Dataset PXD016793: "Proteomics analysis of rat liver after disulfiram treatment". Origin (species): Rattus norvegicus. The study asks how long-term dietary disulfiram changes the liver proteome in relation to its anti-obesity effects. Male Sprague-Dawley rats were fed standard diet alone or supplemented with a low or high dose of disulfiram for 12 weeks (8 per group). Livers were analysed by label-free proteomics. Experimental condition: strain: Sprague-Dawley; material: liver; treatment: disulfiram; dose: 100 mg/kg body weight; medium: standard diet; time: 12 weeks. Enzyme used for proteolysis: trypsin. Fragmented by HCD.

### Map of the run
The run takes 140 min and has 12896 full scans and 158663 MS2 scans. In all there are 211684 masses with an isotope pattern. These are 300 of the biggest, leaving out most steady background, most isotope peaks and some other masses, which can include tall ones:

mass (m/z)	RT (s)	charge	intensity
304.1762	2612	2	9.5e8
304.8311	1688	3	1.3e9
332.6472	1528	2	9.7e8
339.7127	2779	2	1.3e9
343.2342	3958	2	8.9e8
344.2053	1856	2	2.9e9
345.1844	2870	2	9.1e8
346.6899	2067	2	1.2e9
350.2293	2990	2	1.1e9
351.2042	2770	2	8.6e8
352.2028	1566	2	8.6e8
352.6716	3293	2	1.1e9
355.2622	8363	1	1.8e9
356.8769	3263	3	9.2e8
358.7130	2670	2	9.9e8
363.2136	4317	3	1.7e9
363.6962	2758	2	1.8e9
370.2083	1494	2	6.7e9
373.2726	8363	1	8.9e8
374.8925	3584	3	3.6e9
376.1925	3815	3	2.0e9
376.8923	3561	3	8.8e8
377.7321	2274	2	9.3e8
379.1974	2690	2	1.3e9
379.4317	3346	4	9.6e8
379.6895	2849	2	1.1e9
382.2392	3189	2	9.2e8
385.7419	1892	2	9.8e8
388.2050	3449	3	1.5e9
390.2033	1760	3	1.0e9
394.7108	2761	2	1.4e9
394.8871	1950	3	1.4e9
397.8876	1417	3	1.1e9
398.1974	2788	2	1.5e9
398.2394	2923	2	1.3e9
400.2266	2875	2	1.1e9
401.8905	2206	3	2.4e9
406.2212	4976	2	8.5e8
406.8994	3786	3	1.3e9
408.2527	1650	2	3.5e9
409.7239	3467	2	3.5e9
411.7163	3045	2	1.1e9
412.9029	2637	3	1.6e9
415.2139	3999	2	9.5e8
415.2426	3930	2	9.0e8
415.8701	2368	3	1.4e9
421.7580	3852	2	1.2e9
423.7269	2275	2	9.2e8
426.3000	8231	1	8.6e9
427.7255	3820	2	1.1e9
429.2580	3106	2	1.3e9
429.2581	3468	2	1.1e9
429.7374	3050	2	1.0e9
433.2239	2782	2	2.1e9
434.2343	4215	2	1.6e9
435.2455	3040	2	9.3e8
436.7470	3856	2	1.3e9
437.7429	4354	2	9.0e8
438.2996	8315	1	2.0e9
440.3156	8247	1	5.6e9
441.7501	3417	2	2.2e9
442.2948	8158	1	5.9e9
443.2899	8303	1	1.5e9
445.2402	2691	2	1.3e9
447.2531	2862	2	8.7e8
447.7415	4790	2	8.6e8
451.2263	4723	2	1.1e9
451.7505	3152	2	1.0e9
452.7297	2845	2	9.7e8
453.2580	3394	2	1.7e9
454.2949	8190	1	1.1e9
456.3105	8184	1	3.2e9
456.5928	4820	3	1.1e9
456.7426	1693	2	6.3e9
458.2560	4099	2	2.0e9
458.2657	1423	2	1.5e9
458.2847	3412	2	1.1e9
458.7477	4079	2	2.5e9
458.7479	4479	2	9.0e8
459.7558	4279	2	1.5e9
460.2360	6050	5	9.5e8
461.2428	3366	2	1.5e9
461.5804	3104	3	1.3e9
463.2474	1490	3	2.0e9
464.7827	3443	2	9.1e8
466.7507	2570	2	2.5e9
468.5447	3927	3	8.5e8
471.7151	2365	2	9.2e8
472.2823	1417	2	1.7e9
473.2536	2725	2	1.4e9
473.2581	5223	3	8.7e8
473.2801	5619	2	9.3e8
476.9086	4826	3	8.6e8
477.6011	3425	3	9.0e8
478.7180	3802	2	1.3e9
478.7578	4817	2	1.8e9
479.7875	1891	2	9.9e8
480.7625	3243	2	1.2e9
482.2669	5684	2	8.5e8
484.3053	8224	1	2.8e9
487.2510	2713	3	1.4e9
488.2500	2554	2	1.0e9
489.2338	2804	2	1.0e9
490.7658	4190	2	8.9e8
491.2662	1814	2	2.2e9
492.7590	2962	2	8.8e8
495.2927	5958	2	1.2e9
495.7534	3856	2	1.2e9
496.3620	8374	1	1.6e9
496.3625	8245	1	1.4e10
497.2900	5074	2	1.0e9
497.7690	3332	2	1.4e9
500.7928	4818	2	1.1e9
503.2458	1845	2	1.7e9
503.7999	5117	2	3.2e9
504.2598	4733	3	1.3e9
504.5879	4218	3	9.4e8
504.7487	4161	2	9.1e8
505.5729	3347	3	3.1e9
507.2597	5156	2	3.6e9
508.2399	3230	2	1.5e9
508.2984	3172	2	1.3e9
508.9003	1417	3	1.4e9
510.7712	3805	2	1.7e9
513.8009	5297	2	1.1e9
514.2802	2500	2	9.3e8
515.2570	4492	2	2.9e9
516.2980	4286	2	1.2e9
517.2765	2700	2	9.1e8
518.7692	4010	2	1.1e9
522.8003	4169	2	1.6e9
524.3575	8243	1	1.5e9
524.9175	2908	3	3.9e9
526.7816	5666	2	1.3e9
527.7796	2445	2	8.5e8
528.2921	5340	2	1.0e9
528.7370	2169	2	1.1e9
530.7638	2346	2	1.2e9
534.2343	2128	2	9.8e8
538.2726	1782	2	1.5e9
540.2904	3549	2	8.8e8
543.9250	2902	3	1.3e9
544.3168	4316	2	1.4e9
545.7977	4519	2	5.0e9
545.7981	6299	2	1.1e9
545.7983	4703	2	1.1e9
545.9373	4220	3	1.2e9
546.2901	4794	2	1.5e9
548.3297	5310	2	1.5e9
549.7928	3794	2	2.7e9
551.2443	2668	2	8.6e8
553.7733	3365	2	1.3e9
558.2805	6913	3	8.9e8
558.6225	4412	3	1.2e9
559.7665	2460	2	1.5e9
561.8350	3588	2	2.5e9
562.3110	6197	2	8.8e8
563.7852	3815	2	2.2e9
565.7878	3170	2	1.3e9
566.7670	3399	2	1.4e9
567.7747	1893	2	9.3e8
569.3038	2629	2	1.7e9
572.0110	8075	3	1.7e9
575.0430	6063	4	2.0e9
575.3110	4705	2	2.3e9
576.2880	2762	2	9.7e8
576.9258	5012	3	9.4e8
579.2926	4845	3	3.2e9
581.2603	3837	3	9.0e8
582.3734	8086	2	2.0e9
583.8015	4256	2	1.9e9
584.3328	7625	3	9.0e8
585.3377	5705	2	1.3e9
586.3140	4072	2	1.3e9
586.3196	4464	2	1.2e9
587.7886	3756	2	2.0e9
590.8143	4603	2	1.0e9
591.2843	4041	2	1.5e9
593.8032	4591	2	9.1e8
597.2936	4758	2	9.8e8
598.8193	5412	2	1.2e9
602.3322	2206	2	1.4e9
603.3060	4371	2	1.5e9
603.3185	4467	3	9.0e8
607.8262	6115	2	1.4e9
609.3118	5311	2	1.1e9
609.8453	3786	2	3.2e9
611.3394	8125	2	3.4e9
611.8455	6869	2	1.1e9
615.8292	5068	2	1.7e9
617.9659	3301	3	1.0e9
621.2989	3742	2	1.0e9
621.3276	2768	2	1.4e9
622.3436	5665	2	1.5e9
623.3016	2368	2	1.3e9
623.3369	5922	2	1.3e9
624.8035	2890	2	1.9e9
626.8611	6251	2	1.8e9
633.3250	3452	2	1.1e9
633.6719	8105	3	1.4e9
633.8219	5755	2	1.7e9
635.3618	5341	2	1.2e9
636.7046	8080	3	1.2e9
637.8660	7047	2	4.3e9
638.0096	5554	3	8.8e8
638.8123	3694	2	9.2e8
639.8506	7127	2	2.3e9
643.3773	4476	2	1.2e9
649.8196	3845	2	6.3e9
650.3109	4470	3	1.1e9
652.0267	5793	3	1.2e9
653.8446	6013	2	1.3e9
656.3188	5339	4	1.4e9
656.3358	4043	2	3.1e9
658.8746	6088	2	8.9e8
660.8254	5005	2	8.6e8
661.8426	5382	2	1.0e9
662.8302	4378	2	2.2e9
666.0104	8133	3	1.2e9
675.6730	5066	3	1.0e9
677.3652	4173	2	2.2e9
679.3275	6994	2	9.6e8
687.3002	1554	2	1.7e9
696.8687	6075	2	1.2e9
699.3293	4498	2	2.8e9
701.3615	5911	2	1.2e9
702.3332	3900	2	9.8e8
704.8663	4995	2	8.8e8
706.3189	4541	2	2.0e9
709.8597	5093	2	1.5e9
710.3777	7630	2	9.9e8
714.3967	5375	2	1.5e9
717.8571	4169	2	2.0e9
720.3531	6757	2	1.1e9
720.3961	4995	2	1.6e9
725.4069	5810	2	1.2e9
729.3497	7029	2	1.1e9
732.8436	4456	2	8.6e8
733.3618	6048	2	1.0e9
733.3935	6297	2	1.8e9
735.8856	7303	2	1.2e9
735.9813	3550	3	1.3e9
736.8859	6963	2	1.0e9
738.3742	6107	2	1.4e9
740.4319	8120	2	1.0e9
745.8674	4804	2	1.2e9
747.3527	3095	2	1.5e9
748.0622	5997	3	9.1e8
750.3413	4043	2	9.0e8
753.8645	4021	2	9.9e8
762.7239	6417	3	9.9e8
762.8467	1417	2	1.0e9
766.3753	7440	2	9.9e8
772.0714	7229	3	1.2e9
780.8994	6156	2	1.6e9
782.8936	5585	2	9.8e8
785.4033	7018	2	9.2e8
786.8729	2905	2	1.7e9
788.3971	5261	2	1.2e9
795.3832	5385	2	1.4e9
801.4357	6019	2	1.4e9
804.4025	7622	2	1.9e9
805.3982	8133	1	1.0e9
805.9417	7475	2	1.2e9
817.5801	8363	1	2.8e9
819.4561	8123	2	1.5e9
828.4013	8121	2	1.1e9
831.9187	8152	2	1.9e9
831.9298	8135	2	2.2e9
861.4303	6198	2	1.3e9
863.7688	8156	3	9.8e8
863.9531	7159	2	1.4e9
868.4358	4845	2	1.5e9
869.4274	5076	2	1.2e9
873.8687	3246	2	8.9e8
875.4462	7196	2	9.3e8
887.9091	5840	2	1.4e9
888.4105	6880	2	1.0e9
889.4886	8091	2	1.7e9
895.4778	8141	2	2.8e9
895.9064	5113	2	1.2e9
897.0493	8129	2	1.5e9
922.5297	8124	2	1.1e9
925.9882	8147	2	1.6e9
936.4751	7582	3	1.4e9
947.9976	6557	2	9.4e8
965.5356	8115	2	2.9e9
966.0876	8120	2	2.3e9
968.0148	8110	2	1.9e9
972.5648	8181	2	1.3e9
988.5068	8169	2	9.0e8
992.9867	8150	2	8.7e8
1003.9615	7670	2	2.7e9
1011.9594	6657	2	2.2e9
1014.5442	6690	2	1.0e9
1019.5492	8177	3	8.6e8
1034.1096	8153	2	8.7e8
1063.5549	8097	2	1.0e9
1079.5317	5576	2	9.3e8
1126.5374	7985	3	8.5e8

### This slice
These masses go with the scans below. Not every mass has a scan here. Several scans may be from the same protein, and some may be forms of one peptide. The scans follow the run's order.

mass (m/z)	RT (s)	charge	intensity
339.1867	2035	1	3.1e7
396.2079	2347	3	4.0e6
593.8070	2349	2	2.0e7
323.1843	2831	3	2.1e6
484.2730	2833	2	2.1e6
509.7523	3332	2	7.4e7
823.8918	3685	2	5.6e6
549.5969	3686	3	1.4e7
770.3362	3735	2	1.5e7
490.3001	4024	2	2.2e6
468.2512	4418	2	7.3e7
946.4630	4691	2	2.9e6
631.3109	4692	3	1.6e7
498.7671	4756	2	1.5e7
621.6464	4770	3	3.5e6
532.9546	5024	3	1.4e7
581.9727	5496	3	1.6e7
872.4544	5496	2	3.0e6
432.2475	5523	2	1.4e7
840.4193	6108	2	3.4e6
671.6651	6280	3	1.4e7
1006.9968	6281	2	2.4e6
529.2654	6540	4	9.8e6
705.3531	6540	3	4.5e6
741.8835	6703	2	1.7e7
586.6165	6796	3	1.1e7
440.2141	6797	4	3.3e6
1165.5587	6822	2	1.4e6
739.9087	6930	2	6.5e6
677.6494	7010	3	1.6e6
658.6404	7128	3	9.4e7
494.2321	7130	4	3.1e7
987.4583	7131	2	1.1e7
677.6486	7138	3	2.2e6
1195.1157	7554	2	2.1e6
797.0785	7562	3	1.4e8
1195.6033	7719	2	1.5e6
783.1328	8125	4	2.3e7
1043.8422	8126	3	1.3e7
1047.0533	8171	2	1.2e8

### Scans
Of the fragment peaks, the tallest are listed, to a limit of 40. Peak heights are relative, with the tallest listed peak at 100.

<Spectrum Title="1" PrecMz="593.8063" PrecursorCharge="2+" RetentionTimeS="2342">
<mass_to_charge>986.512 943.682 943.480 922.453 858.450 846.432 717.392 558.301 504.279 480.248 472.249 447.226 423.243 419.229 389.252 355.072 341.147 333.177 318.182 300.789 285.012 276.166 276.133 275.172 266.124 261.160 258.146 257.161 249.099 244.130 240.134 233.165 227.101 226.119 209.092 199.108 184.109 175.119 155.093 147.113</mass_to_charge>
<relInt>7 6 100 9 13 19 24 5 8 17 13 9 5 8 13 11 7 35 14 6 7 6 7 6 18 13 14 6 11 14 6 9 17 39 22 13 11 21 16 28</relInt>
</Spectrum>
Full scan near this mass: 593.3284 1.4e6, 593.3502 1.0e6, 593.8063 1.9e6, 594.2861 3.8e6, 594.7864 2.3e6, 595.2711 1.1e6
Candidate: DKPENVDITR
ID confidence: 99%
Explained peaks: 943.480 [y8], 226.119 [b2-H2O], 717.392 [y6], 175.119 [y1], 846.432 [y7], 227.101 [b2-NH3], 244.130 [b2], 472.249 [y8^2], 389.252 [y3], 447.226 [b8-H2O^2], 504.279 [y4], 341.147 [PEN internal], 276.166 [y2]

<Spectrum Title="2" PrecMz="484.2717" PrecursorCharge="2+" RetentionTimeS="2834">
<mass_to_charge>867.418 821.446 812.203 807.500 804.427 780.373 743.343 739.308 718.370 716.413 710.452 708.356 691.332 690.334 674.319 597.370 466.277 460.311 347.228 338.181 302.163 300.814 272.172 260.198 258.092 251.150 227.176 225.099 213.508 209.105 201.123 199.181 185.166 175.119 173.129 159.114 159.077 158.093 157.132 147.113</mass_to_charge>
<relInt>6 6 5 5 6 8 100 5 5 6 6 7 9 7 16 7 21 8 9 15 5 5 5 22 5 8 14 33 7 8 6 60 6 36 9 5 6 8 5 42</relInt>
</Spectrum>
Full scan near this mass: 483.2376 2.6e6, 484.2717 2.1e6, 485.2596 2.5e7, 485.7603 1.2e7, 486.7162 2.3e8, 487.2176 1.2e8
Candidate: C[Carbamidomethyl]PLHTVLK
ID confidence: 99%
Explained peaks: 147.113 [y1], 260.198 [y2], 338.181 [HTV internal], 460.311 [y4], 690.334 [b6-H2O], 597.370 [y5], 708.356 [b6], 821.446 [b7], 710.452 [y6], 807.500 [y7], 258.092 [b2]

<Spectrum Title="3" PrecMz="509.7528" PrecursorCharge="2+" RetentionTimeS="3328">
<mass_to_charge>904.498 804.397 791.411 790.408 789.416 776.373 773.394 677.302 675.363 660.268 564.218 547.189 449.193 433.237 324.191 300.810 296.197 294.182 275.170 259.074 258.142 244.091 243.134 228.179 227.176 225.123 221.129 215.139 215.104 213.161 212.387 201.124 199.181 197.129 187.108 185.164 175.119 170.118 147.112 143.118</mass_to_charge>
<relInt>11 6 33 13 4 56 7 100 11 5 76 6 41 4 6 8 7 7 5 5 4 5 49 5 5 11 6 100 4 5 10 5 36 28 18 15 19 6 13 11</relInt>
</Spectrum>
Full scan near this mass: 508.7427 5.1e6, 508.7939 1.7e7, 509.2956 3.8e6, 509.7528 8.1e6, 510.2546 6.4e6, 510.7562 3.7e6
Candidate: ELVLDNC[Carbamidomethyl]R
ID confidence: 99%
Explained peaks: 215.139 [a2], 677.302 [y5], 564.218 [y4], 776.373 [y6], 243.134 [b2], 449.193 [y3], 175.119 [y1], 185.164 [LV-CO internal], 225.123 [b2-H2O], 547.189 [y4-NH3], 324.191 [b3-H2O], 213.161 [LV internal]

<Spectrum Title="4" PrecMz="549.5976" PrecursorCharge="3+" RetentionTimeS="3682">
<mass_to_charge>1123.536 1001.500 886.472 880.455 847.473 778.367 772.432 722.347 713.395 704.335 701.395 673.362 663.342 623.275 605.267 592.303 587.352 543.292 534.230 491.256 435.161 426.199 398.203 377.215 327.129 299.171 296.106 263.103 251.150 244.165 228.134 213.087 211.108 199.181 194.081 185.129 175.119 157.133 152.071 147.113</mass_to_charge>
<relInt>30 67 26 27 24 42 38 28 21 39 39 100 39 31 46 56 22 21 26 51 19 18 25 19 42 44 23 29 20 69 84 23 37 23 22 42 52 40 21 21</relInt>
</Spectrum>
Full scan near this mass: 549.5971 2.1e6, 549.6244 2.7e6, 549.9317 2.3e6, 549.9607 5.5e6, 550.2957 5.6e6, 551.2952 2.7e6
Candidate: EEGHVAVFDATNTTR
ID confidence: 99%
Explained peaks: 592.303 [y5], 175.119 [y1], 491.256 [y4], 605.267 [b6-H2O], 778.367 [y7], 704.335 [b7-H2O], 663.342 [y6], 623.275 [b6], 722.347 [b7], 534.230 [b5-H2O], 377.215 [y3], 435.161 [b4-H2O]

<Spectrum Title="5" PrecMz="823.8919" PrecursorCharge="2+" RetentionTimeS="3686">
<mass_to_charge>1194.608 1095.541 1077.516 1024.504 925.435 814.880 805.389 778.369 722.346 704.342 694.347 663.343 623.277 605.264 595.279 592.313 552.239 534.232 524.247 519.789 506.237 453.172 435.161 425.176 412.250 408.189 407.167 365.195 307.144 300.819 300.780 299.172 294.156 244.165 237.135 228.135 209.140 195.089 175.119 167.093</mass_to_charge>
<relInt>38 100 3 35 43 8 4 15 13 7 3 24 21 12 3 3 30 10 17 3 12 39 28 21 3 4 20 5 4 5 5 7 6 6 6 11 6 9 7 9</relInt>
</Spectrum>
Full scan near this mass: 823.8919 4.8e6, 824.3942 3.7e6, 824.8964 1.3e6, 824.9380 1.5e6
Same neutral mass as scan 4, at another charge and at about the same time. Recurring here: that scan's b6, b7, y1, y6 and y7.
Candidate: EEGHVAVFDATNTTR
ID confidence: 99%
Explained peaks: 1095.541 [y10], 925.435 [y8], 453.172 [b4], 1194.608 [y11], 1024.504 [y9], 552.239 [b5], 435.161 [b4-H2O], 663.343 [y6], 623.277 [b6], 425.176 [a4], 524.247 [a5], 778.369 [y7], 722.346 [b7], 605.264 [b6-H2O], 534.232 [b5-H2O], 195.089 [GH internal], 167.093 [GH-CO internal], 814.880 [parent-H2O^2], 175.119 [y1], 704.342 [b7-H2O], 294.156 [GHV internal], 237.135 [HV internal], 209.140 [HV-CO internal], 365.195 [GHVA internal], 595.279 [a6], 694.347 [a7]

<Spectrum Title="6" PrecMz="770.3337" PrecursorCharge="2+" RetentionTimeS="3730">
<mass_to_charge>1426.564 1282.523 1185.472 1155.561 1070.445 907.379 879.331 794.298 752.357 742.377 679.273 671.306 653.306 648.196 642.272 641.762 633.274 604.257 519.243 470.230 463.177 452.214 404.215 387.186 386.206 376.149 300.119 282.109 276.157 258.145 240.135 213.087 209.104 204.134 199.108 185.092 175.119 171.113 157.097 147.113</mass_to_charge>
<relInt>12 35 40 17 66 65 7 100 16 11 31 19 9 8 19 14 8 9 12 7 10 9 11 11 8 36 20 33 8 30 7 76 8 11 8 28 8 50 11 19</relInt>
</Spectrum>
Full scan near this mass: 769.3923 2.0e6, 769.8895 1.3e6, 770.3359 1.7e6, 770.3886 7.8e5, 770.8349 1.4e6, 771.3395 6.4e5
Candidate: LGSPDYIDC[Carbamidomethyl]DQEK
ID confidence: 99%
Explained peaks: 794.298 [y6], 213.087 [PD internal], 1070.445 [y8], 907.379 [y7], 171.113 [b2], 1185.472 [y9], 376.149 [PDY internal], 1282.523 [y10], 282.109 [SPD-H2O internal], 679.273 [y5], 258.145 [b3], 185.092 [SP internal], 300.119 [SPD internal], 147.113 [y1], 641.762 [y10^2], 1426.564 [y12], 519.243 [y4], 387.186 [y3-NH3], 404.215 [y3], 157.097 [SP-CO internal], 604.257 [PDYID internal], 452.214 [b5-H2O], 276.157 [y2], 386.206 [y3-H2O], 240.135 [b3-H2O], 470.230 [b5]

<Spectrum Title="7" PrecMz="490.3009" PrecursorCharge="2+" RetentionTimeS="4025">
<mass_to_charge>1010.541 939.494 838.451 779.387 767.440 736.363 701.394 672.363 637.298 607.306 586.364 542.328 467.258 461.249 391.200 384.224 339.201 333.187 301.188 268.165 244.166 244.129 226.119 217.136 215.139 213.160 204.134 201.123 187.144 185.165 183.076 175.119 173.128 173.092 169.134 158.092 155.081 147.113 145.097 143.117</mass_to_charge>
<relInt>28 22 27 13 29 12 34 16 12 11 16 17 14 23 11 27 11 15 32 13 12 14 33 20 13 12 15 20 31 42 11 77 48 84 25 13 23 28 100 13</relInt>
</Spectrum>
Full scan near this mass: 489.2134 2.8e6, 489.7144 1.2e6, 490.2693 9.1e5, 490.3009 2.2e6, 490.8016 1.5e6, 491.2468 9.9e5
Candidate: VLPQLQPGK
ID confidence: 99%
Explained peaks: 185.165 [a2], 301.188 [y3], 767.440 [y7], 147.113 [y1], 384.224 [y7^2], 542.328 [y5], 204.134 [y2], 213.160 [b2]
Likely co-fragmented peptide: TAATIATHDLQAVR (3+), giving 173.092 [b2], 175.119 [y1], 244.129 [b3], 586.364 [y5], 701.394 [y6], 838.451 [y7], 939.494 [y8], 1010.541 [y9]

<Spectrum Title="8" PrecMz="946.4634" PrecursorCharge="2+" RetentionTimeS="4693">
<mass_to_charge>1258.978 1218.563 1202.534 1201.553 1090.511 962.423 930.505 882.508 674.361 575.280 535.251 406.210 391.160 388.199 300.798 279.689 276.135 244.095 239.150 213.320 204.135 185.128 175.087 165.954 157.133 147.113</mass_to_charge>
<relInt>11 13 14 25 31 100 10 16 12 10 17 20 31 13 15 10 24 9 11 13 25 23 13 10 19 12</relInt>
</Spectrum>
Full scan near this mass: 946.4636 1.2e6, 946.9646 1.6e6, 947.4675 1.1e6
Candidate: ALFQDVQKPSQDEW[Oxidation]GK
ID confidence: 90%
Explained peaks: 962.423 [y8], 391.160 [FQD internal], 1090.511 [y9], 1201.553 [y10-NH3], 204.135 [y2], 276.135 [FQ internal], 185.128 [b2], 406.210 [y3], 157.133 [a2], 535.251 [y4], 1218.563 [y10], 388.199 [y3-H2O], 674.361 [b6], 147.113 [y1], 930.505 [b8], 575.280 [b5], 244.095 [QD internal]

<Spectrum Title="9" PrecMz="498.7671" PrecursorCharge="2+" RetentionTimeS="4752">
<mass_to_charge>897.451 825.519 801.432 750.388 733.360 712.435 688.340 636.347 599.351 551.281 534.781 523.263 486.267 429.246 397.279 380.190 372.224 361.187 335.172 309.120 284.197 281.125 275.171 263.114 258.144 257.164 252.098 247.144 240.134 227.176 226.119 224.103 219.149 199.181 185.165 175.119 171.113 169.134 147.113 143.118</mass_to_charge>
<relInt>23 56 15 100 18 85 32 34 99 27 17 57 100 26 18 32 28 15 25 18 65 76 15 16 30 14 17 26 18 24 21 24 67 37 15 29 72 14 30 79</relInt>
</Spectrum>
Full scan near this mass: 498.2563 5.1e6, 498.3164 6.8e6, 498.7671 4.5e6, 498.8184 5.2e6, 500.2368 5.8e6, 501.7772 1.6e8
Candidate: VFNLGQYR
ID confidence: 99%
Explained peaks: 750.388 [y6], 219.149 [a2], 523.263 [y4], 636.347 [y5], 175.119 [y1], 247.144 [b2], 897.451 [y7], 733.360 [y6-NH3], 361.187 [b3]
Likely co-fragmented peptide: AVILIGGPQK (2+), giving 147.113 [y1], 171.113 [b2], 275.171 [y2], 284.197 [b3], 372.224 [y3], 397.279 [b4], 429.246 [y4], 486.267 [y5], 599.351 [y6], 712.435 [y7], 825.519 [y8]

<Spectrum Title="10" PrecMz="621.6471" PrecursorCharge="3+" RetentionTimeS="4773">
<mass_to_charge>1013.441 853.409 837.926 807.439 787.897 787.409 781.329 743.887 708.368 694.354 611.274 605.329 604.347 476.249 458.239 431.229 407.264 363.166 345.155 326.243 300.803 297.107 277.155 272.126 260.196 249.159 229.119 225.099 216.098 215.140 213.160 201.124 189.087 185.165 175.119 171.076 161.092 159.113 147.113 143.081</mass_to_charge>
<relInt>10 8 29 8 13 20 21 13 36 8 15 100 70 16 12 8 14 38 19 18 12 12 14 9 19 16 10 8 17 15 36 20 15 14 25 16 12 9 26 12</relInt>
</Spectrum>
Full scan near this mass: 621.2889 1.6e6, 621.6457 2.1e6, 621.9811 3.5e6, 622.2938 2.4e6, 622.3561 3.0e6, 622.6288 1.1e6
Candidate: STTSAPEEEILNRYPR
ID confidence: 90%
Explained peaks: 708.368 [y11^2], 837.926 [y14^2], 175.119 [y1], 787.409 [y13^2], 171.076 [b2-H2O], 189.087 [b2], 743.887 [y12^2], 161.092 [a2], 272.126 [b3-H2O]

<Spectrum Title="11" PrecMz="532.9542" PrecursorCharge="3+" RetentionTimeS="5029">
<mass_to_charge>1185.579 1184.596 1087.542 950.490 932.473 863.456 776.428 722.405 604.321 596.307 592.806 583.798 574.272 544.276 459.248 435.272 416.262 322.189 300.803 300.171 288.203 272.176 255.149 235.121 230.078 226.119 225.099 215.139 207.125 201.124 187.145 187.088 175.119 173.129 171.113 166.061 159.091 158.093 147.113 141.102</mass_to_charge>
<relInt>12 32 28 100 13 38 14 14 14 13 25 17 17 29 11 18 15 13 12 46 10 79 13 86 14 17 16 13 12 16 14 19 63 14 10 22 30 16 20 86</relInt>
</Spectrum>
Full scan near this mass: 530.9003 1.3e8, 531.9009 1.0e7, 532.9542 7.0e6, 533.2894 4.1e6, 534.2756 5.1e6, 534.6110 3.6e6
Candidate: IWIPHSSSSSVLQR
ID confidence: 98%
Explained peaks: 950.490 [y9], 235.121 [PH internal], 272.176 [a2], 175.119 [y1], 300.171 [b2], 863.456 [y8], 1184.596 [y11], 159.091 [Imm-W], 544.276 [y10^2], 1087.542 [y10], 592.806 [y11^2], 583.798 [y11-H2O^2], 158.093 [y1-NH3], 225.099 [HS internal], 416.262 [y3], 776.428 [y7], 932.473 [y9-H2O], 207.125 [PH-CO internal]

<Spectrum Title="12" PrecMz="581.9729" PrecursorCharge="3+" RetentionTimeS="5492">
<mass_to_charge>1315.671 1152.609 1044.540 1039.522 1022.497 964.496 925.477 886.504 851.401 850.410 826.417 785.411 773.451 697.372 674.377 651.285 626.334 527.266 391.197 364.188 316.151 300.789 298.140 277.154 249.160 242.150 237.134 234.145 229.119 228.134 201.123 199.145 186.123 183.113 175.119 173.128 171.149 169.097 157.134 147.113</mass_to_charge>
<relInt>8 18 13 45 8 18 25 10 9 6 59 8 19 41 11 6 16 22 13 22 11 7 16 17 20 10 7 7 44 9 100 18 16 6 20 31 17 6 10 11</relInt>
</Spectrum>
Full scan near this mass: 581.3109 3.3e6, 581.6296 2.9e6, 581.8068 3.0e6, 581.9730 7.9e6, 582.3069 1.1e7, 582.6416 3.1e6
Candidate: VESIYLNVEAVNTHR
ID confidence: 99%
Explained peaks: 201.123 [a2], 826.417 [y7], 1039.522 [y9], 229.119 [b2], 697.372 [y6], 925.477 [y8], 364.188 [SIY internal], 527.266 [y4], 175.119 [y1], 249.160 [IY-CO internal], 1152.609 [y10], 277.154 [IY internal], 626.334 [y5], 298.140 [b3-H2O], 391.197 [YLN internal], 316.151 [b3], 228.134 [LN internal], 1022.497 [y9-NH3], 785.411 [b14^2], 1315.671 [y11]

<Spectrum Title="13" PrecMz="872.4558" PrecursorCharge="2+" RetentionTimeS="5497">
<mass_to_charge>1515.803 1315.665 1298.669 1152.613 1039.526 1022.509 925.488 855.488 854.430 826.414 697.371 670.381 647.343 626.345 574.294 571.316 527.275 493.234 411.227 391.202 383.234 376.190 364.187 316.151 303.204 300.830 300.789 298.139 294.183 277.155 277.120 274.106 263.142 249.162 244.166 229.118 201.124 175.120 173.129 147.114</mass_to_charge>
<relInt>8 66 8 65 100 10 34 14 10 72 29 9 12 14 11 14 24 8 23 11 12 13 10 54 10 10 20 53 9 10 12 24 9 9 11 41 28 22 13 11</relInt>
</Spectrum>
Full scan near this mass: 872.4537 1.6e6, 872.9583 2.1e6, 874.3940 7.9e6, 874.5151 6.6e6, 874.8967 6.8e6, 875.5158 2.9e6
Same neutral mass as scan 12, in a different charge state and at about the same time. Recurring here: scan 12's y4, y5, y6, y7, y8, y9, y10 and y11.
Candidate: VESIYLNVEAVNTHR
ID confidence: 99%
Explained peaks: 1039.526 [y9], 826.414 [y7], 1315.665 [y11], 1152.613 [y10], 316.151 [b3], 298.139 [b3-H2O], 229.118 [b2], 925.488 [y8], 697.371 [y6], 201.124 [a2], 527.275 [y4], 411.227 [b4-H2O], 175.120 [y1], 626.345 [y5], 574.294 [b5-H2O], 277.155 [IY internal], 364.187 [SIY internal], 1022.509 [y9-NH3], 249.162 [IY-CO internal], 1515.803 [y13], 1298.669 [y11-NH3]

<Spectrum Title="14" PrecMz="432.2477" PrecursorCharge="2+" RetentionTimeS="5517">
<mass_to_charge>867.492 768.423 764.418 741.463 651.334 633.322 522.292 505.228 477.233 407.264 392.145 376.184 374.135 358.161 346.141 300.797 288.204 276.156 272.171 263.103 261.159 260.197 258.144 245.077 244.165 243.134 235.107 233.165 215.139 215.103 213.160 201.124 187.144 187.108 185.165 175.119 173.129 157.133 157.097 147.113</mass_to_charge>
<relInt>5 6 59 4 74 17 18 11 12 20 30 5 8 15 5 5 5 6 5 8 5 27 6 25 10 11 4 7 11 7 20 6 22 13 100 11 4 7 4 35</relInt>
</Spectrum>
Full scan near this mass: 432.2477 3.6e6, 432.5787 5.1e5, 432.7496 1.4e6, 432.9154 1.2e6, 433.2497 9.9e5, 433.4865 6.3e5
Candidate: VLEDFLK
ID confidence: 99%
Explained peaks: 185.165 [a2], 651.334 [y5], 764.418 [y6], 147.113 [y1], 392.145 [EDF internal], 260.197 [y2], 245.077 [ED internal], 213.160 [b2], 407.264 [y3], 522.292 [y4], 633.322 [y5-H2O], 358.161 [LED internal], 505.228 [LEDF internal], 215.139 [LE-CO internal], 243.134 [LE internal], 374.135 [EDF-H2O internal], 263.103 [DF internal], 233.165 [FL-CO internal], 261.159 [FL internal], 376.184 [DFL internal], 235.107 [DF-CO internal]

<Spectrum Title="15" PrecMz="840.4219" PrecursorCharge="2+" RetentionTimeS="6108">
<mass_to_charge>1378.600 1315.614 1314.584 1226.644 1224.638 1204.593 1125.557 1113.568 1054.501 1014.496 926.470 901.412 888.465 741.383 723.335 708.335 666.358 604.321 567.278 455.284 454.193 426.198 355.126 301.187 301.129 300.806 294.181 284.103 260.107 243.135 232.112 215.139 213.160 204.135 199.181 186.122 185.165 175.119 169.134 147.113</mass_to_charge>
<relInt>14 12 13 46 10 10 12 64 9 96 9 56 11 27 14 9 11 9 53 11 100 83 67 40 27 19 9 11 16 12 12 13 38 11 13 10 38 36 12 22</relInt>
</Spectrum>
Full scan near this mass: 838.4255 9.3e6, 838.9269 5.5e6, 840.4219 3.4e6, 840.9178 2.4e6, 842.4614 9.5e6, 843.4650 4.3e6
Candidate: [Gln->pyro-Glu]-QENVLVIC[Carbamidomethyl]HQAVMR
ID confidence: 99%
Explained peaks: 454.193 [b4], 1014.496 [y8], 426.198 [a4], 355.126 [b3], 1113.568 [y9], 901.412 [y7], 567.278 [b5], 1226.644 [y10], 185.165 [VL-CO internal], 213.160 [VL internal], 175.119 [y1], 741.383 [y6], 1204.593 [b10], 604.321 [y5]

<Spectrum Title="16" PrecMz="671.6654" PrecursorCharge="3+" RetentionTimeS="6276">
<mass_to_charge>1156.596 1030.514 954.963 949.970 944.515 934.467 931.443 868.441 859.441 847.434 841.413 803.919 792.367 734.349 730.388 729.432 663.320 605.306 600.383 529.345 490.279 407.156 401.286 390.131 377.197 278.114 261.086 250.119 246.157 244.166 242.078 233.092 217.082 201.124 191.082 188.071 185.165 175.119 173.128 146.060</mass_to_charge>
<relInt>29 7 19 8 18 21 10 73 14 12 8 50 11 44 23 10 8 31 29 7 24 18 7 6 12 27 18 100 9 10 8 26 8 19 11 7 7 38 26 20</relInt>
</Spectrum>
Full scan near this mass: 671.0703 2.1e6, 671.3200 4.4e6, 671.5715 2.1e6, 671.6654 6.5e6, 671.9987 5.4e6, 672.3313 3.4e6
Candidate: NYEFFRPDNTEAQLIR
ID confidence: 99%
Explained peaks: 250.119 [a2], 868.441 [y14^2], 803.919 [y13^2], 175.119 [y1], 600.383 [y5], 1156.596 [y10], 278.114 [b2], 730.388 [y12^2], 407.156 [b3], 944.515 [y8], 261.086 [b2-NH3], 859.441 [y14-H2O^2], 729.432 [y6], 949.970 [y15^2], 529.345 [y4], 401.286 [y3], 390.131 [b3-NH3]

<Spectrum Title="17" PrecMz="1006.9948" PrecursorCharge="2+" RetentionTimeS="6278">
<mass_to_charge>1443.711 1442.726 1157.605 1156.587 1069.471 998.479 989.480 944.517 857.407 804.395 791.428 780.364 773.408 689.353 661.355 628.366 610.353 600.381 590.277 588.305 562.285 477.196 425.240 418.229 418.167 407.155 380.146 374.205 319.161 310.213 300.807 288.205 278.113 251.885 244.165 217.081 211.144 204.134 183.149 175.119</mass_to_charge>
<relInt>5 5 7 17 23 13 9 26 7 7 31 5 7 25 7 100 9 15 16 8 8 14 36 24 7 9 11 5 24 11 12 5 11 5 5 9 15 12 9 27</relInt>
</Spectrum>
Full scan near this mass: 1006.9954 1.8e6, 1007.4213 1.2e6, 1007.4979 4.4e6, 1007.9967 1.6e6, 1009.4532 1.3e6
Same neutral mass as scan 16, at another charge and at about the same time. Recurring here: that scan's b2, b3, y1, y5, y8 and y10.
Candidate: NYEFFRPDNTEAQLIR
ID confidence: 90%
Explained peaks: 175.119 [y1], 944.517 [y8], 1069.471 [b8], 1156.587 [y10], 600.381 [y5], 998.479 [parent-NH3^2], 278.113 [b2], 407.155 [b3], 857.407 [b6], 288.205 [y2], 1442.726 [y12-NH3]

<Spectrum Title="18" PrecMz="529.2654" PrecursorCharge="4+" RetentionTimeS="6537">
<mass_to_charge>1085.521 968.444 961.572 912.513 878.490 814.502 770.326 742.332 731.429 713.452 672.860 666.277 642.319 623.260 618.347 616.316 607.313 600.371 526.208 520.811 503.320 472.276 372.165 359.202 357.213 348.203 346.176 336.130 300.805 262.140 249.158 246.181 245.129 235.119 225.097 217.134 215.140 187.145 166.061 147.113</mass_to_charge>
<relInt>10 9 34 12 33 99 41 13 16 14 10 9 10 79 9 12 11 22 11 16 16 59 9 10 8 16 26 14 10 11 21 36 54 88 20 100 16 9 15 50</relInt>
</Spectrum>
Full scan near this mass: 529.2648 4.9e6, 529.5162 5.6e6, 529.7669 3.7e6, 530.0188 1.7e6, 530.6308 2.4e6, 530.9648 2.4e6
Candidate: PHLC[Carbamidomethyl]DFLESHFLDKEVK
ID confidence: 99%
Explained peaks: 235.119 [b2], 623.260 [b5], 147.113 [y1], 770.326 [b6], 246.181 [y2], 878.490 [y7], 225.097 [SH internal], 731.429 [y6], 348.203 [b3], 503.320 [y4], 742.332 [a6], 616.316 [y10^2], 607.313 [y10-H2O^2], 526.208 [HLC[Carbamidomethyl]D internal], 672.860 [y11^2], 618.347 [y5], 372.165 [SHF internal], 357.213 [y3-H2O]

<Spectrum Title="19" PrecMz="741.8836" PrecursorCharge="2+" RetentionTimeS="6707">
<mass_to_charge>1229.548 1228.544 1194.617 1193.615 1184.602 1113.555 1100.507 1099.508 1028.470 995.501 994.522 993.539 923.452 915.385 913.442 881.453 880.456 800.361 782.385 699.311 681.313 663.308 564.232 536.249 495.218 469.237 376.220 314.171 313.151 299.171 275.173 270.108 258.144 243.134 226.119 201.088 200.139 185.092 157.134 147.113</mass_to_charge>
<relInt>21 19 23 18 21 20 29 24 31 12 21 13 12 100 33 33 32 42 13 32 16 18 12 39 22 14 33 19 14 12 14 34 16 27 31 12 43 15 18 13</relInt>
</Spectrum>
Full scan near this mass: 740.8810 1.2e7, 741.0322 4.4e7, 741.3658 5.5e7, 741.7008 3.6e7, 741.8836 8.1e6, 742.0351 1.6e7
Candidate: VAQASLGEYLFER
ID confidence: 60%
Runners-up: anything else (confidence 40%)
Explained peaks: 913.442 [y7], 1184.602 [y10], 1113.555 [y9], 299.171 [b3]

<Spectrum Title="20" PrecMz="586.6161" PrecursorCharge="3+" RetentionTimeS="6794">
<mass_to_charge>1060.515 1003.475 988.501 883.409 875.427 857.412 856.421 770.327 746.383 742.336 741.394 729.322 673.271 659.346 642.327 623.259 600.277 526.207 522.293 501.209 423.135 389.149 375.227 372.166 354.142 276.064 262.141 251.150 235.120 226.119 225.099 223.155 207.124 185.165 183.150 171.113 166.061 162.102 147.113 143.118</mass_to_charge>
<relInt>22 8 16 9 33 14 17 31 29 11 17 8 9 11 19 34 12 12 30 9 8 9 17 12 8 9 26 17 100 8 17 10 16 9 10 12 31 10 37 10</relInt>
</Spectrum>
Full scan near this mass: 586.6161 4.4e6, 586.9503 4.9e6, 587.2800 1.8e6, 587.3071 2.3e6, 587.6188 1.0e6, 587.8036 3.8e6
Against scan 18, the neutral mass is about 356.21 Da lighter. Shared peaks include that scan's b2, b5, b6 and y1. Shifted by that mass: scan 18's y5 to 262.141 (y2 here), y6 to 375.227 (y3 here), y7 to 522.293 (y4 here).
Candidate: PHLC[Carbamidomethyl]DFLESHFLDK
ID confidence: 99%
Explained peaks: 235.120 [b2], 147.113 [y1], 623.259 [b5], 875.427 [y7], 770.327 [b6], 522.293 [y4], 746.383 [y6], 262.141 [y2], 642.327 [y5-NH3], 375.227 [y3], 225.099 [SH internal], 251.150 [HL internal], 988.501 [y8], 207.124 [a2], 857.412 [y7-H2O], 526.207 [HLC[Carbamidomethyl]D internal], 372.166 [SHF internal], 659.346 [y5], 742.336 [a6], 223.155 [HL-CO internal], 883.409 [b7], 389.149 [LC[Carbamidomethyl]D internal], 276.064 [C[Carbamidomethyl]D internal], 501.209 [ESHF internal], 354.142 [ESH internal], 423.135 [C[Carbamidomethyl]DF internal]

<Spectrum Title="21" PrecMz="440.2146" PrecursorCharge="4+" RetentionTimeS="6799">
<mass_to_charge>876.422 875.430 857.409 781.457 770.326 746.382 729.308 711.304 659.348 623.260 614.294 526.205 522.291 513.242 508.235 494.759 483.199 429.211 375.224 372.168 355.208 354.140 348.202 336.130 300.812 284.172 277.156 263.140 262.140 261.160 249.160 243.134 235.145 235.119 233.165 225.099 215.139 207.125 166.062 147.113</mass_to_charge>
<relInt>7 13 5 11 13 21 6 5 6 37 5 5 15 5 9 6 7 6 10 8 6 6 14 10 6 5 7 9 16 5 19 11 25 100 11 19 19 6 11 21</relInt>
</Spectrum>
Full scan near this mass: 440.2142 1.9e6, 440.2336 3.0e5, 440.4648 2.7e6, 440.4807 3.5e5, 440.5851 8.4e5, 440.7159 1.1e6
The same neutral mass as scan 20, in a different charge state and at about the same time. The peaks in common include scan 20's b6, y1, y2, y3, y4, y5, y6 and y7.
Candidate: PHLC[Carbamidomethyl]DFLESHFLDK
ID confidence: 99%
Explained peaks: 235.119 [b2], 623.260 [b5], 746.382 [y6], 147.113 [y1], 225.099 [SH internal], 215.139 [LE-CO internal], 262.140 [y2], 522.291 [y4], 348.202 [b3], 875.430 [y7], 770.326 [b6], 233.165 [FL-CO internal], 243.134 [LE internal], 375.224 [y3], 336.130 [ESH-H2O internal], 508.235 [b4], 372.168 [SHF internal], 354.140 [ESH internal], 659.348 [y5], 494.759 [y8^2], 207.125 [a2], 429.211 [y7-H2O^2], 857.409 [y7-H2O], 526.205 [HLC[Carbamidomethyl]D internal], 513.242 [HFLD internal], 261.160 [FL internal]

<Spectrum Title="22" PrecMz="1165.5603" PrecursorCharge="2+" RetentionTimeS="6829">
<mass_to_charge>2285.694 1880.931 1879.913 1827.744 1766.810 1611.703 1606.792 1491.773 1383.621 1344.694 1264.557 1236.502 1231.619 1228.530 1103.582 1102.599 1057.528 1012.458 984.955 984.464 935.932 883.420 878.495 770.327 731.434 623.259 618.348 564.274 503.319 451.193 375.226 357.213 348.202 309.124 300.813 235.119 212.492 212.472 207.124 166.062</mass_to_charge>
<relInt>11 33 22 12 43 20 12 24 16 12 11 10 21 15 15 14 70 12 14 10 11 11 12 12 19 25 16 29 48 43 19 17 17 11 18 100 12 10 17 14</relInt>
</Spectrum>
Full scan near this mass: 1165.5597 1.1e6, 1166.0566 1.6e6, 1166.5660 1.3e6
Compared with scan 18, the neutral mass is about 216.07 Da heavier. Shared peaks include that scan's y4, y5, y6 and y7. Shifted by that mass: scan 18's b2 to 451.193 (b4 here), b3 to 564.274 (b5 here).
Candidate: TDPHLC[Carbamidomethyl]DFLESHFLDKEVK
ID confidence: 99%
Explained peaks: 235.119 [PH internal], 1057.528 [y17^2], 503.319 [y4], 451.193 [b4], 1766.810 [y14], 1880.931 [y15 isotope], 564.274 [b5], 623.259 [PHLC[Carbamidomethyl]D internal], 1491.773 [y12], 1879.913 [y15], 1231.619 [y10], 375.226 [y3], 731.434 [y6], 348.202 [PHL internal], 357.213 [y3-H2O], 207.124 [PH-CO internal], 618.348 [y5], 1228.530 [b10], 1102.599 [y9], 770.327 [PHLC[Carbamidomethyl]DF internal], 1344.694 [y11], 1606.792 [y13], 878.495 [y7]

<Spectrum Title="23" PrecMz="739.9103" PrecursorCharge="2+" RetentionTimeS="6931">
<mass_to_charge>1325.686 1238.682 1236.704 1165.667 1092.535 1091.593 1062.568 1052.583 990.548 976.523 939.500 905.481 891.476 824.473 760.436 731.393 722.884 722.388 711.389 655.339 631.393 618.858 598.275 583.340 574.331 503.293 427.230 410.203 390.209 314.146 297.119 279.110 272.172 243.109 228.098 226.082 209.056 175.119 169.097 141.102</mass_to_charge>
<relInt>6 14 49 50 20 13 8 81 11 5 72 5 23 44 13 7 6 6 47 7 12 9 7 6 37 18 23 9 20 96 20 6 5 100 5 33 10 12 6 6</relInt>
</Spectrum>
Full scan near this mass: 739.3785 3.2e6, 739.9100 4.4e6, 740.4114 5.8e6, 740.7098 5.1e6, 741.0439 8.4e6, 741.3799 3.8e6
Candidate: NQALLDLHALGSAR
ID confidence: 99%
Explained peaks: 243.109 [b2], 314.146 [b3], 1052.583 [y10], 939.500 [y9], 1165.667 [y11], 1236.704 [y12], 711.389 [y7], 824.473 [y8], 574.331 [y6], 226.082 [b2-NH3], 427.230 [b4], 297.119 [b3-NH3], 390.209 [y4], 503.293 [y5], 175.119 [y1], 618.858 [y12^2], 410.203 [b4-NH3], 731.393 [parent-NH3^2], 655.339 [b6], 583.340 [y11^2], 976.523 [b9], 905.481 [b8]

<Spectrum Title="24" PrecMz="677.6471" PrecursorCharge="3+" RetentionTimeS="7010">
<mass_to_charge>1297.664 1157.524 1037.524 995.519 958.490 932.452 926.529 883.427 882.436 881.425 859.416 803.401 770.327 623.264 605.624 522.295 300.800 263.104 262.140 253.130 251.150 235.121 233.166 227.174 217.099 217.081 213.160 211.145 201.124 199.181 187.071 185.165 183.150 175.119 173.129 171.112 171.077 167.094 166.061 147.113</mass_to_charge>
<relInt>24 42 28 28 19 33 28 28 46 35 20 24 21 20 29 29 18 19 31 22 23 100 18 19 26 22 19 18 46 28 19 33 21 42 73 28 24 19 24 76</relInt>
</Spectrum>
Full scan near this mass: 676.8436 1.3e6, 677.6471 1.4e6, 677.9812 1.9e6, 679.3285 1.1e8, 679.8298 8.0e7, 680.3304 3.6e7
Candidate: TDPHLC[Carbamidomethyl]DFLESH[Carbamidomethyl]FLDK
ID confidence: 40%
Runners-up: anything else (confidence 60%)
Explained peaks: 147.113 [y1], 932.452 [y7], 262.140 [y2], 605.624 [y14^3], 522.295 [y4], 803.401 [y6], 217.081 [b2], 859.416 [y13^2]

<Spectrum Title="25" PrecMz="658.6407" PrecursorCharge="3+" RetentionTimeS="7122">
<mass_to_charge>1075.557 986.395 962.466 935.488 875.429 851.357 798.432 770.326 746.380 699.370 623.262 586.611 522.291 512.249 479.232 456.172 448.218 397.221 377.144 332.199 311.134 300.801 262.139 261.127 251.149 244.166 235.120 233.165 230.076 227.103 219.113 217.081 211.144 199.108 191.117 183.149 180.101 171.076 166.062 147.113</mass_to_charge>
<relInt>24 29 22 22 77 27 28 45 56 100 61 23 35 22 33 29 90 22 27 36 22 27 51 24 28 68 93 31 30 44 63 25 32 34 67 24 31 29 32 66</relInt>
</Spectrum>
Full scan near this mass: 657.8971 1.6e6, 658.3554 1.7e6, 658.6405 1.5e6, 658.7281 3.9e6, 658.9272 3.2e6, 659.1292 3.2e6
Relative to scan 21, this peptide measures about 216.07 Da heavier. Shared peaks include scan 21's y1, y2, y4, y6 and y7. Moved by the same mass: scan 21's b6 to 986.395 (b8 here).
Candidate: TDPHLC[Carbamidomethyl]DFLESHFLDK
ID confidence: 90%
Explained peaks: 875.429 [y7], 147.113 [y1], 623.262 [PHLC[Carbamidomethyl]D internal], 746.380 [y6], 262.139 [y2], 770.326 [PHLC[Carbamidomethyl]DF internal], 522.291 [y4], 986.395 [b8], 217.081 [b2], 586.611 [y14^3]

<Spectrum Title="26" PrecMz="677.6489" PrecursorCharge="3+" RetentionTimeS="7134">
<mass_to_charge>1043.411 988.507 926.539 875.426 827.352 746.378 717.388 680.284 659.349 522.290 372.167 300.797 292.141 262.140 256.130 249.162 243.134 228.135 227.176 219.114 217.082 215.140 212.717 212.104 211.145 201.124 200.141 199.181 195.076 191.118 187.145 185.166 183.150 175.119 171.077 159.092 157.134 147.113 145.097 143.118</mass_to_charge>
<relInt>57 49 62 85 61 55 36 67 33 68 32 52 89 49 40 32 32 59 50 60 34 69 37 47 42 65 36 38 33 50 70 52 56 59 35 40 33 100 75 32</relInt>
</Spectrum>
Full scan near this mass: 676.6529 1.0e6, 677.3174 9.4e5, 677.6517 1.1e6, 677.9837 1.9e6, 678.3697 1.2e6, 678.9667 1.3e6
Relative to scan 25, this peptide measures about 57.02 Da heavier. Shared peaks include scan 25's b2, y1, y2, y4, y6 and y7. Moved by the same mass: scan 25's b8 to 1043.411.
Candidate: TDPH[Carbamidomethyl]LC[Carbamidomethyl]DFLESHFLDK
ID confidence: 65%
Runners-up: anything else (confidence 35%)
Explained peaks: 147.113 [y1], 875.426 [y7], 522.290 [y4], 680.284 [PH[Carbamidomethyl]LC[Carbamidomethyl]D internal], 827.352 [PH[Carbamidomethyl]LC[Carbamidomethyl]DF internal], 1043.411 [b8], 746.378 [y6], 262.140 [y2], 988.507 [y8], 217.082 [b2], 659.349 [y5], 372.167 [SHF internal]

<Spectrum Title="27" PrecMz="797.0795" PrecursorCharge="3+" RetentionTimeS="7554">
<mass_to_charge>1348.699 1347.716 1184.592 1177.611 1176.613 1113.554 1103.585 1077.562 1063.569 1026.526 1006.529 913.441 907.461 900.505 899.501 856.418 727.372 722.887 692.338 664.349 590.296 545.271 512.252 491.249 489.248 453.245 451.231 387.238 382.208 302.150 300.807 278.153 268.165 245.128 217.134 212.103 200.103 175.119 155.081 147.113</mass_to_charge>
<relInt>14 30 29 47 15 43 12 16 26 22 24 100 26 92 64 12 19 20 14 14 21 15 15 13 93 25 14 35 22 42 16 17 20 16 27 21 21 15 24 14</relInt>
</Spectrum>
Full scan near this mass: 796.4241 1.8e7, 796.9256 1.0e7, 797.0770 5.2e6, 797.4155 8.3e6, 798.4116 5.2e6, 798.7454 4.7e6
Candidate: VAGPQPAQTGVAQASLGEYLFER
ID confidence: 99%
Explained peaks: 913.441 [y7], 1113.554 [y9], 1184.592 [y10], 907.461 [b10], 453.245 [b5], 1006.529 [b11], 1026.526 [y8], 727.372 [y5], 1077.562 [b12], 175.119 [y1], 451.231 [y3], 856.418 [y6]
Likely co-fragmented peptide: FPGINYPVLTPNMK (2+), giving 147.113 [y1], 245.128 [b2], 278.153 [y2], 302.150 [b3], 489.248 [y4], 590.296 [y5], 692.338 [b6], 899.501 [y8], 1176.613 [y10]

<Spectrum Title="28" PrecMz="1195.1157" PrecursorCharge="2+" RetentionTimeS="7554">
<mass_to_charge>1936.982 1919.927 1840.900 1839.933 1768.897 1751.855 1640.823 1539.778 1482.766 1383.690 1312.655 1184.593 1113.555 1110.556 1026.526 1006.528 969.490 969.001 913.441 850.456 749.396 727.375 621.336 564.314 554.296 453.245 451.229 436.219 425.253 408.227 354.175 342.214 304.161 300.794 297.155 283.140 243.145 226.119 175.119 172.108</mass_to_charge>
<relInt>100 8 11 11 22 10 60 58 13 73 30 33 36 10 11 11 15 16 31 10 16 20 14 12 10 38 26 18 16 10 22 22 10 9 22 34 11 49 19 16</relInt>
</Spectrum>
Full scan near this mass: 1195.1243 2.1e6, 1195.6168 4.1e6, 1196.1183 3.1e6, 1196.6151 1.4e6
The same neutral mass as scan 27, in a different charge state and at about the same time. Recurring here: scan 27's b11, y1, y3, y5, y7, y8, y9 and y10.
Candidate: VAGPQPAQTGVAQASLGEYLFER
ID confidence: 99%
Explained peaks: 1936.982 [y18], 1383.690 [y12], 1640.823 [y15], 1539.778 [y14], 226.119 [PQ internal], 453.245 [b5], 1113.555 [y9], 283.140 [GPQ internal], 1184.593 [y10], 913.441 [y7], 1312.655 [y11], 451.229 [y3], 297.155 [QPA internal], 1768.897 [y16], 354.175 [AGPQ internal], 727.375 [y5], 175.119 [y1], 436.219 [b5-NH3], 425.253 [a5], 969.001 [y18^2], 749.396 [b8], 621.336 [b7], 1482.766 [y13], 564.314 [y4], 1839.933 [y17], 1026.526 [y8], 1006.528 [b11], 554.296 [PAQTGV internal], 1751.855 [y16-NH3], 304.161 [y2], 1919.927 [y18-NH3]

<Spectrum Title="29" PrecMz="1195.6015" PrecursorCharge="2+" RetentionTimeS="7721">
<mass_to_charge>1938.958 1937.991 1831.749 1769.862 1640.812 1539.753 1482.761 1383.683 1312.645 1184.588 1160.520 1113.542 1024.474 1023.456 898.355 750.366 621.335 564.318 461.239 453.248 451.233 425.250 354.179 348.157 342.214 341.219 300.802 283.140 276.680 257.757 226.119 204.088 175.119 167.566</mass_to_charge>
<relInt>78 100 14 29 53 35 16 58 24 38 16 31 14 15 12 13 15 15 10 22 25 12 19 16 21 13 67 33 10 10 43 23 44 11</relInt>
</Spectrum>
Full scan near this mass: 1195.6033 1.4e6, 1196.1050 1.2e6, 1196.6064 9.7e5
Against scan 28, this peptide measures about 0.97 Da heavier. Shared peaks include that scan's y4, y9, y10, y11, y12, y13, y14 and y15. Shifted by that mass: scan 28's b8 to 750.366, y16 to 1769.862, y18 to 1937.991.
Candidate: VAGPQPAQ[Deamidated]TGVAQASLGEYLFER
ID confidence: 98%
Explained peaks: 1937.991 [y18], 1383.683 [y12], 1640.812 [y15], 175.119 [y1], 226.119 [PQ internal], 1184.588 [y10], 1539.753 [y14], 283.140 [GPQ internal], 1113.542 [y9], 1769.862 [y16], 451.233 [y3], 1312.645 [y11], 453.248 [b5], 1482.761 [y13], 621.335 [b7], 564.318 [y4], 750.366 [b8], 425.250 [a5]

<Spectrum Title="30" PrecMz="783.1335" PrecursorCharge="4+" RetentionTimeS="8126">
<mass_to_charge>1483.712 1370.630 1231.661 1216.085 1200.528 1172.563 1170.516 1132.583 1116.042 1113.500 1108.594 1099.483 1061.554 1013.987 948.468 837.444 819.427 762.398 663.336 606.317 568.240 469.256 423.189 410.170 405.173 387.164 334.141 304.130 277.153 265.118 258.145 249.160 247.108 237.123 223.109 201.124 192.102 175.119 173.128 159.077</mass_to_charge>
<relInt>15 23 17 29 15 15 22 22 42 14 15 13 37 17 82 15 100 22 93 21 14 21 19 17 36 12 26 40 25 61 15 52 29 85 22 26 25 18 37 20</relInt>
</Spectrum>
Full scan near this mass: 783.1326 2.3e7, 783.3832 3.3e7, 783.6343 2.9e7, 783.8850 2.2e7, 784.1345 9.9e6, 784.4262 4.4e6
Candidate: ASYTYLSLGFFFDRDDVALEGVGHFFR
ID confidence: 99%
Explained peaks: 819.427 [y7], 663.336 [y5], 237.123 [YT-CO internal], 948.468 [y8], 265.118 [YT internal], 249.160 [YL-CO internal], 1116.042 [y19^2], 304.130 [b3-H2O], 173.128 [LS-CO internal], 1061.554 [y9], 405.173 [b4-H2O], 247.108 [YT-H2O internal], 1216.085 [y21^2], 201.124 [LS internal], 277.153 [YL internal], 762.398 [y6], 1132.583 [y10], 469.256 [y3], 606.317 [y4], 159.077 [b2], 423.189 [b4], 175.119 [y1], 1013.987 [y17^2], 410.170 [FFD internal], 1231.661 [y11], 258.145 [SLG internal], 568.240 [b5-H2O], 387.164 [DRD internal]

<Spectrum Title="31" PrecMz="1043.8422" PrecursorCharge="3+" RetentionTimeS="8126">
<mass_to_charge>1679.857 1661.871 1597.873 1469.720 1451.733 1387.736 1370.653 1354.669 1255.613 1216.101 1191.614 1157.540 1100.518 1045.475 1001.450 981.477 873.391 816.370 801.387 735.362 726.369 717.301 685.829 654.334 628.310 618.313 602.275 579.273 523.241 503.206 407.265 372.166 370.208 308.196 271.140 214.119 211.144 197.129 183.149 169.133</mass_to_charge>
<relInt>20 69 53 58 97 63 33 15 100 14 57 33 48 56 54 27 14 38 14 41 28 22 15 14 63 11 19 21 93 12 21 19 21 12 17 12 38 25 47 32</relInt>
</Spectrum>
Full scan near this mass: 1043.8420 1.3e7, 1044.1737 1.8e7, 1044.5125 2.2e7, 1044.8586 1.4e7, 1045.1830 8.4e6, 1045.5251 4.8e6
Candidate: ASYTYLSLGFFFDRDDVALEGVGHFFR
ID confidence: 60%
Runners-up: anything else (confidence 40%)
Explained peaks: 1216.101 [y21^2]

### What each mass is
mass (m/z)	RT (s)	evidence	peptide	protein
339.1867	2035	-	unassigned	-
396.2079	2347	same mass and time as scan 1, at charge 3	DKPENVDITR	Pfkfb1
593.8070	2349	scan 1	DKPENVDITR	Pfkfb1
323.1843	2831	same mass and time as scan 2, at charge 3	C[Carbamidomethyl]PLHTVLK	Pfkfb1 (or a close relative)
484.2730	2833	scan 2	C[Carbamidomethyl]PLHTVLK	Pfkfb1 (or a close relative)
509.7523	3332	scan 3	ELVLDNC[Carbamidomethyl]R	Anp32a
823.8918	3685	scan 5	EEGHVAVFDATNTTR	Pfkfb1
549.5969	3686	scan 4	EEGHVAVFDATNTTR	Pfkfb1
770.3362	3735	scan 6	LGSPDYIDC[Carbamidomethyl]DQEK	Pfkfb1
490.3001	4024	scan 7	VLPQLQPGK	Gucy1b1
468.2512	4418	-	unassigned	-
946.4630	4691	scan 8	ALFQDVQKPSQDEW[Oxidation]GK	Ftl1 (or a close relative)
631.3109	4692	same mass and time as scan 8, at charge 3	ALFQDVQKPSQDEW[Oxidation]GK	Ftl1 (or a close relative)
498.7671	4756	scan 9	VFNLGQYR	Pfkfb1
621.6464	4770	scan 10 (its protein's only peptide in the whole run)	STTSAPEEEILNRYPR	Pawr (rests on one peptide)
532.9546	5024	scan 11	IWIPHSSSSSVLQR	Pfkfb1
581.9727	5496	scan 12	VESIYLNVEAVNTHR	Pfkfb1
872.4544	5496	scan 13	VESIYLNVEAVNTHR	Pfkfb1
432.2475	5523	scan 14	VLEDFLK	Pfkfb1
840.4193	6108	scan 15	[Gln->pyro-Glu]-QENVLVIC[Carbamidomethyl]HQAVMR	Pfkfb1 (or a close relative)
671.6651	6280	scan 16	NYEFFRPDNTEAQLIR	Pfkfb1
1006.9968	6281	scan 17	NYEFFRPDNTEAQLIR	Pfkfb1
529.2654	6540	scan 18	PHLC[Carbamidomethyl]DFLESHFLDKEVK	Ftl1 (or a close relative)
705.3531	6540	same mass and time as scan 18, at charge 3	PHLC[Carbamidomethyl]DFLESHFLDKEVK	Ftl1 (or a close relative)
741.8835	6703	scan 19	VAQASLGEYLFER (uncertain)	Ftl1 (or a close relative), if the peptide is right
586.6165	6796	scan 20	PHLC[Carbamidomethyl]DFLESHFLDK	Ftl1 (or a close relative)
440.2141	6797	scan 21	PHLC[Carbamidomethyl]DFLESHFLDK	Ftl1 (or a close relative)
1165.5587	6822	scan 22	TDPHLC[Carbamidomethyl]DFLESHFLDKEVK	Ftl1 (or a close relative)
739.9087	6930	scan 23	NQALLDLHALGSAR	Ftl1 (or a close relative)
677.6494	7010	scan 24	TDPHLC[Carbamidomethyl]DFLESH[Carbamidomethyl]FLDK (only a guess)	Ftl1 (or a close relative), if the peptide is right
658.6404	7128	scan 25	TDPHLC[Carbamidomethyl]DFLESHFLDK	Ftl1 (or a close relative)
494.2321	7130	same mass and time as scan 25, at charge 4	TDPHLC[Carbamidomethyl]DFLESHFLDK	Ftl1 (or a close relative)
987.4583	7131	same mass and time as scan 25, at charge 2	TDPHLC[Carbamidomethyl]DFLESHFLDK	Ftl1 (or a close relative)
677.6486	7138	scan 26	TDPH[Carbamidomethyl]LC[Carbamidomethyl]DFLESHFLDK (uncertain)	Ftl1 (or a close relative), if the peptide is right
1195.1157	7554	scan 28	VAGPQPAQTGVAQASLGEYLFER	Ftl1 (or a close relative)
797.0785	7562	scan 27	VAGPQPAQTGVAQASLGEYLFER	Ftl1 (or a close relative)
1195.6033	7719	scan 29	VAGPQPAQ[Deamidated]TGVAQASLGEYLFER	Ftl1 (or a close relative)
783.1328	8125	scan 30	ASYTYLSLGFFFDRDDVALEGVGHFFR	Ftl1
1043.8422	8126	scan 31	ASYTYLSLGFFFDRDDVALEGVGHFFR (uncertain)	Ftl1, if the peptide is right
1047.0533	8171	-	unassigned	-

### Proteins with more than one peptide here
- Scans 1, 2, 4, 5, 6, 9, 11, 12, 13, 14, 15, 16 and 17: 10 peptides of 6-phosphofructo-2-kinase/fructose-2,6-bisphosphatase 1 (Pfkfb1, P07953). These scans cover residues 16-29, 75-82, 90-105, 123-137, 176-195, 385-398, 417-424 and 434-458 of its 471 residues. 2 of the peptides could also come from a close relative.
- Scans 8, 18, 20, 21, 22, 23, 25, 27, 28, 29 and 30: 8 peptides of Ferritin light chain 1 (Ftl1, P02793). These scans cover residues 27-53, 77-92, 108-140 and 155-177 of its 183 residues. 7 of the peptides could also come from a close relative. Scans 19, 24, 26 and 31 may belong here too.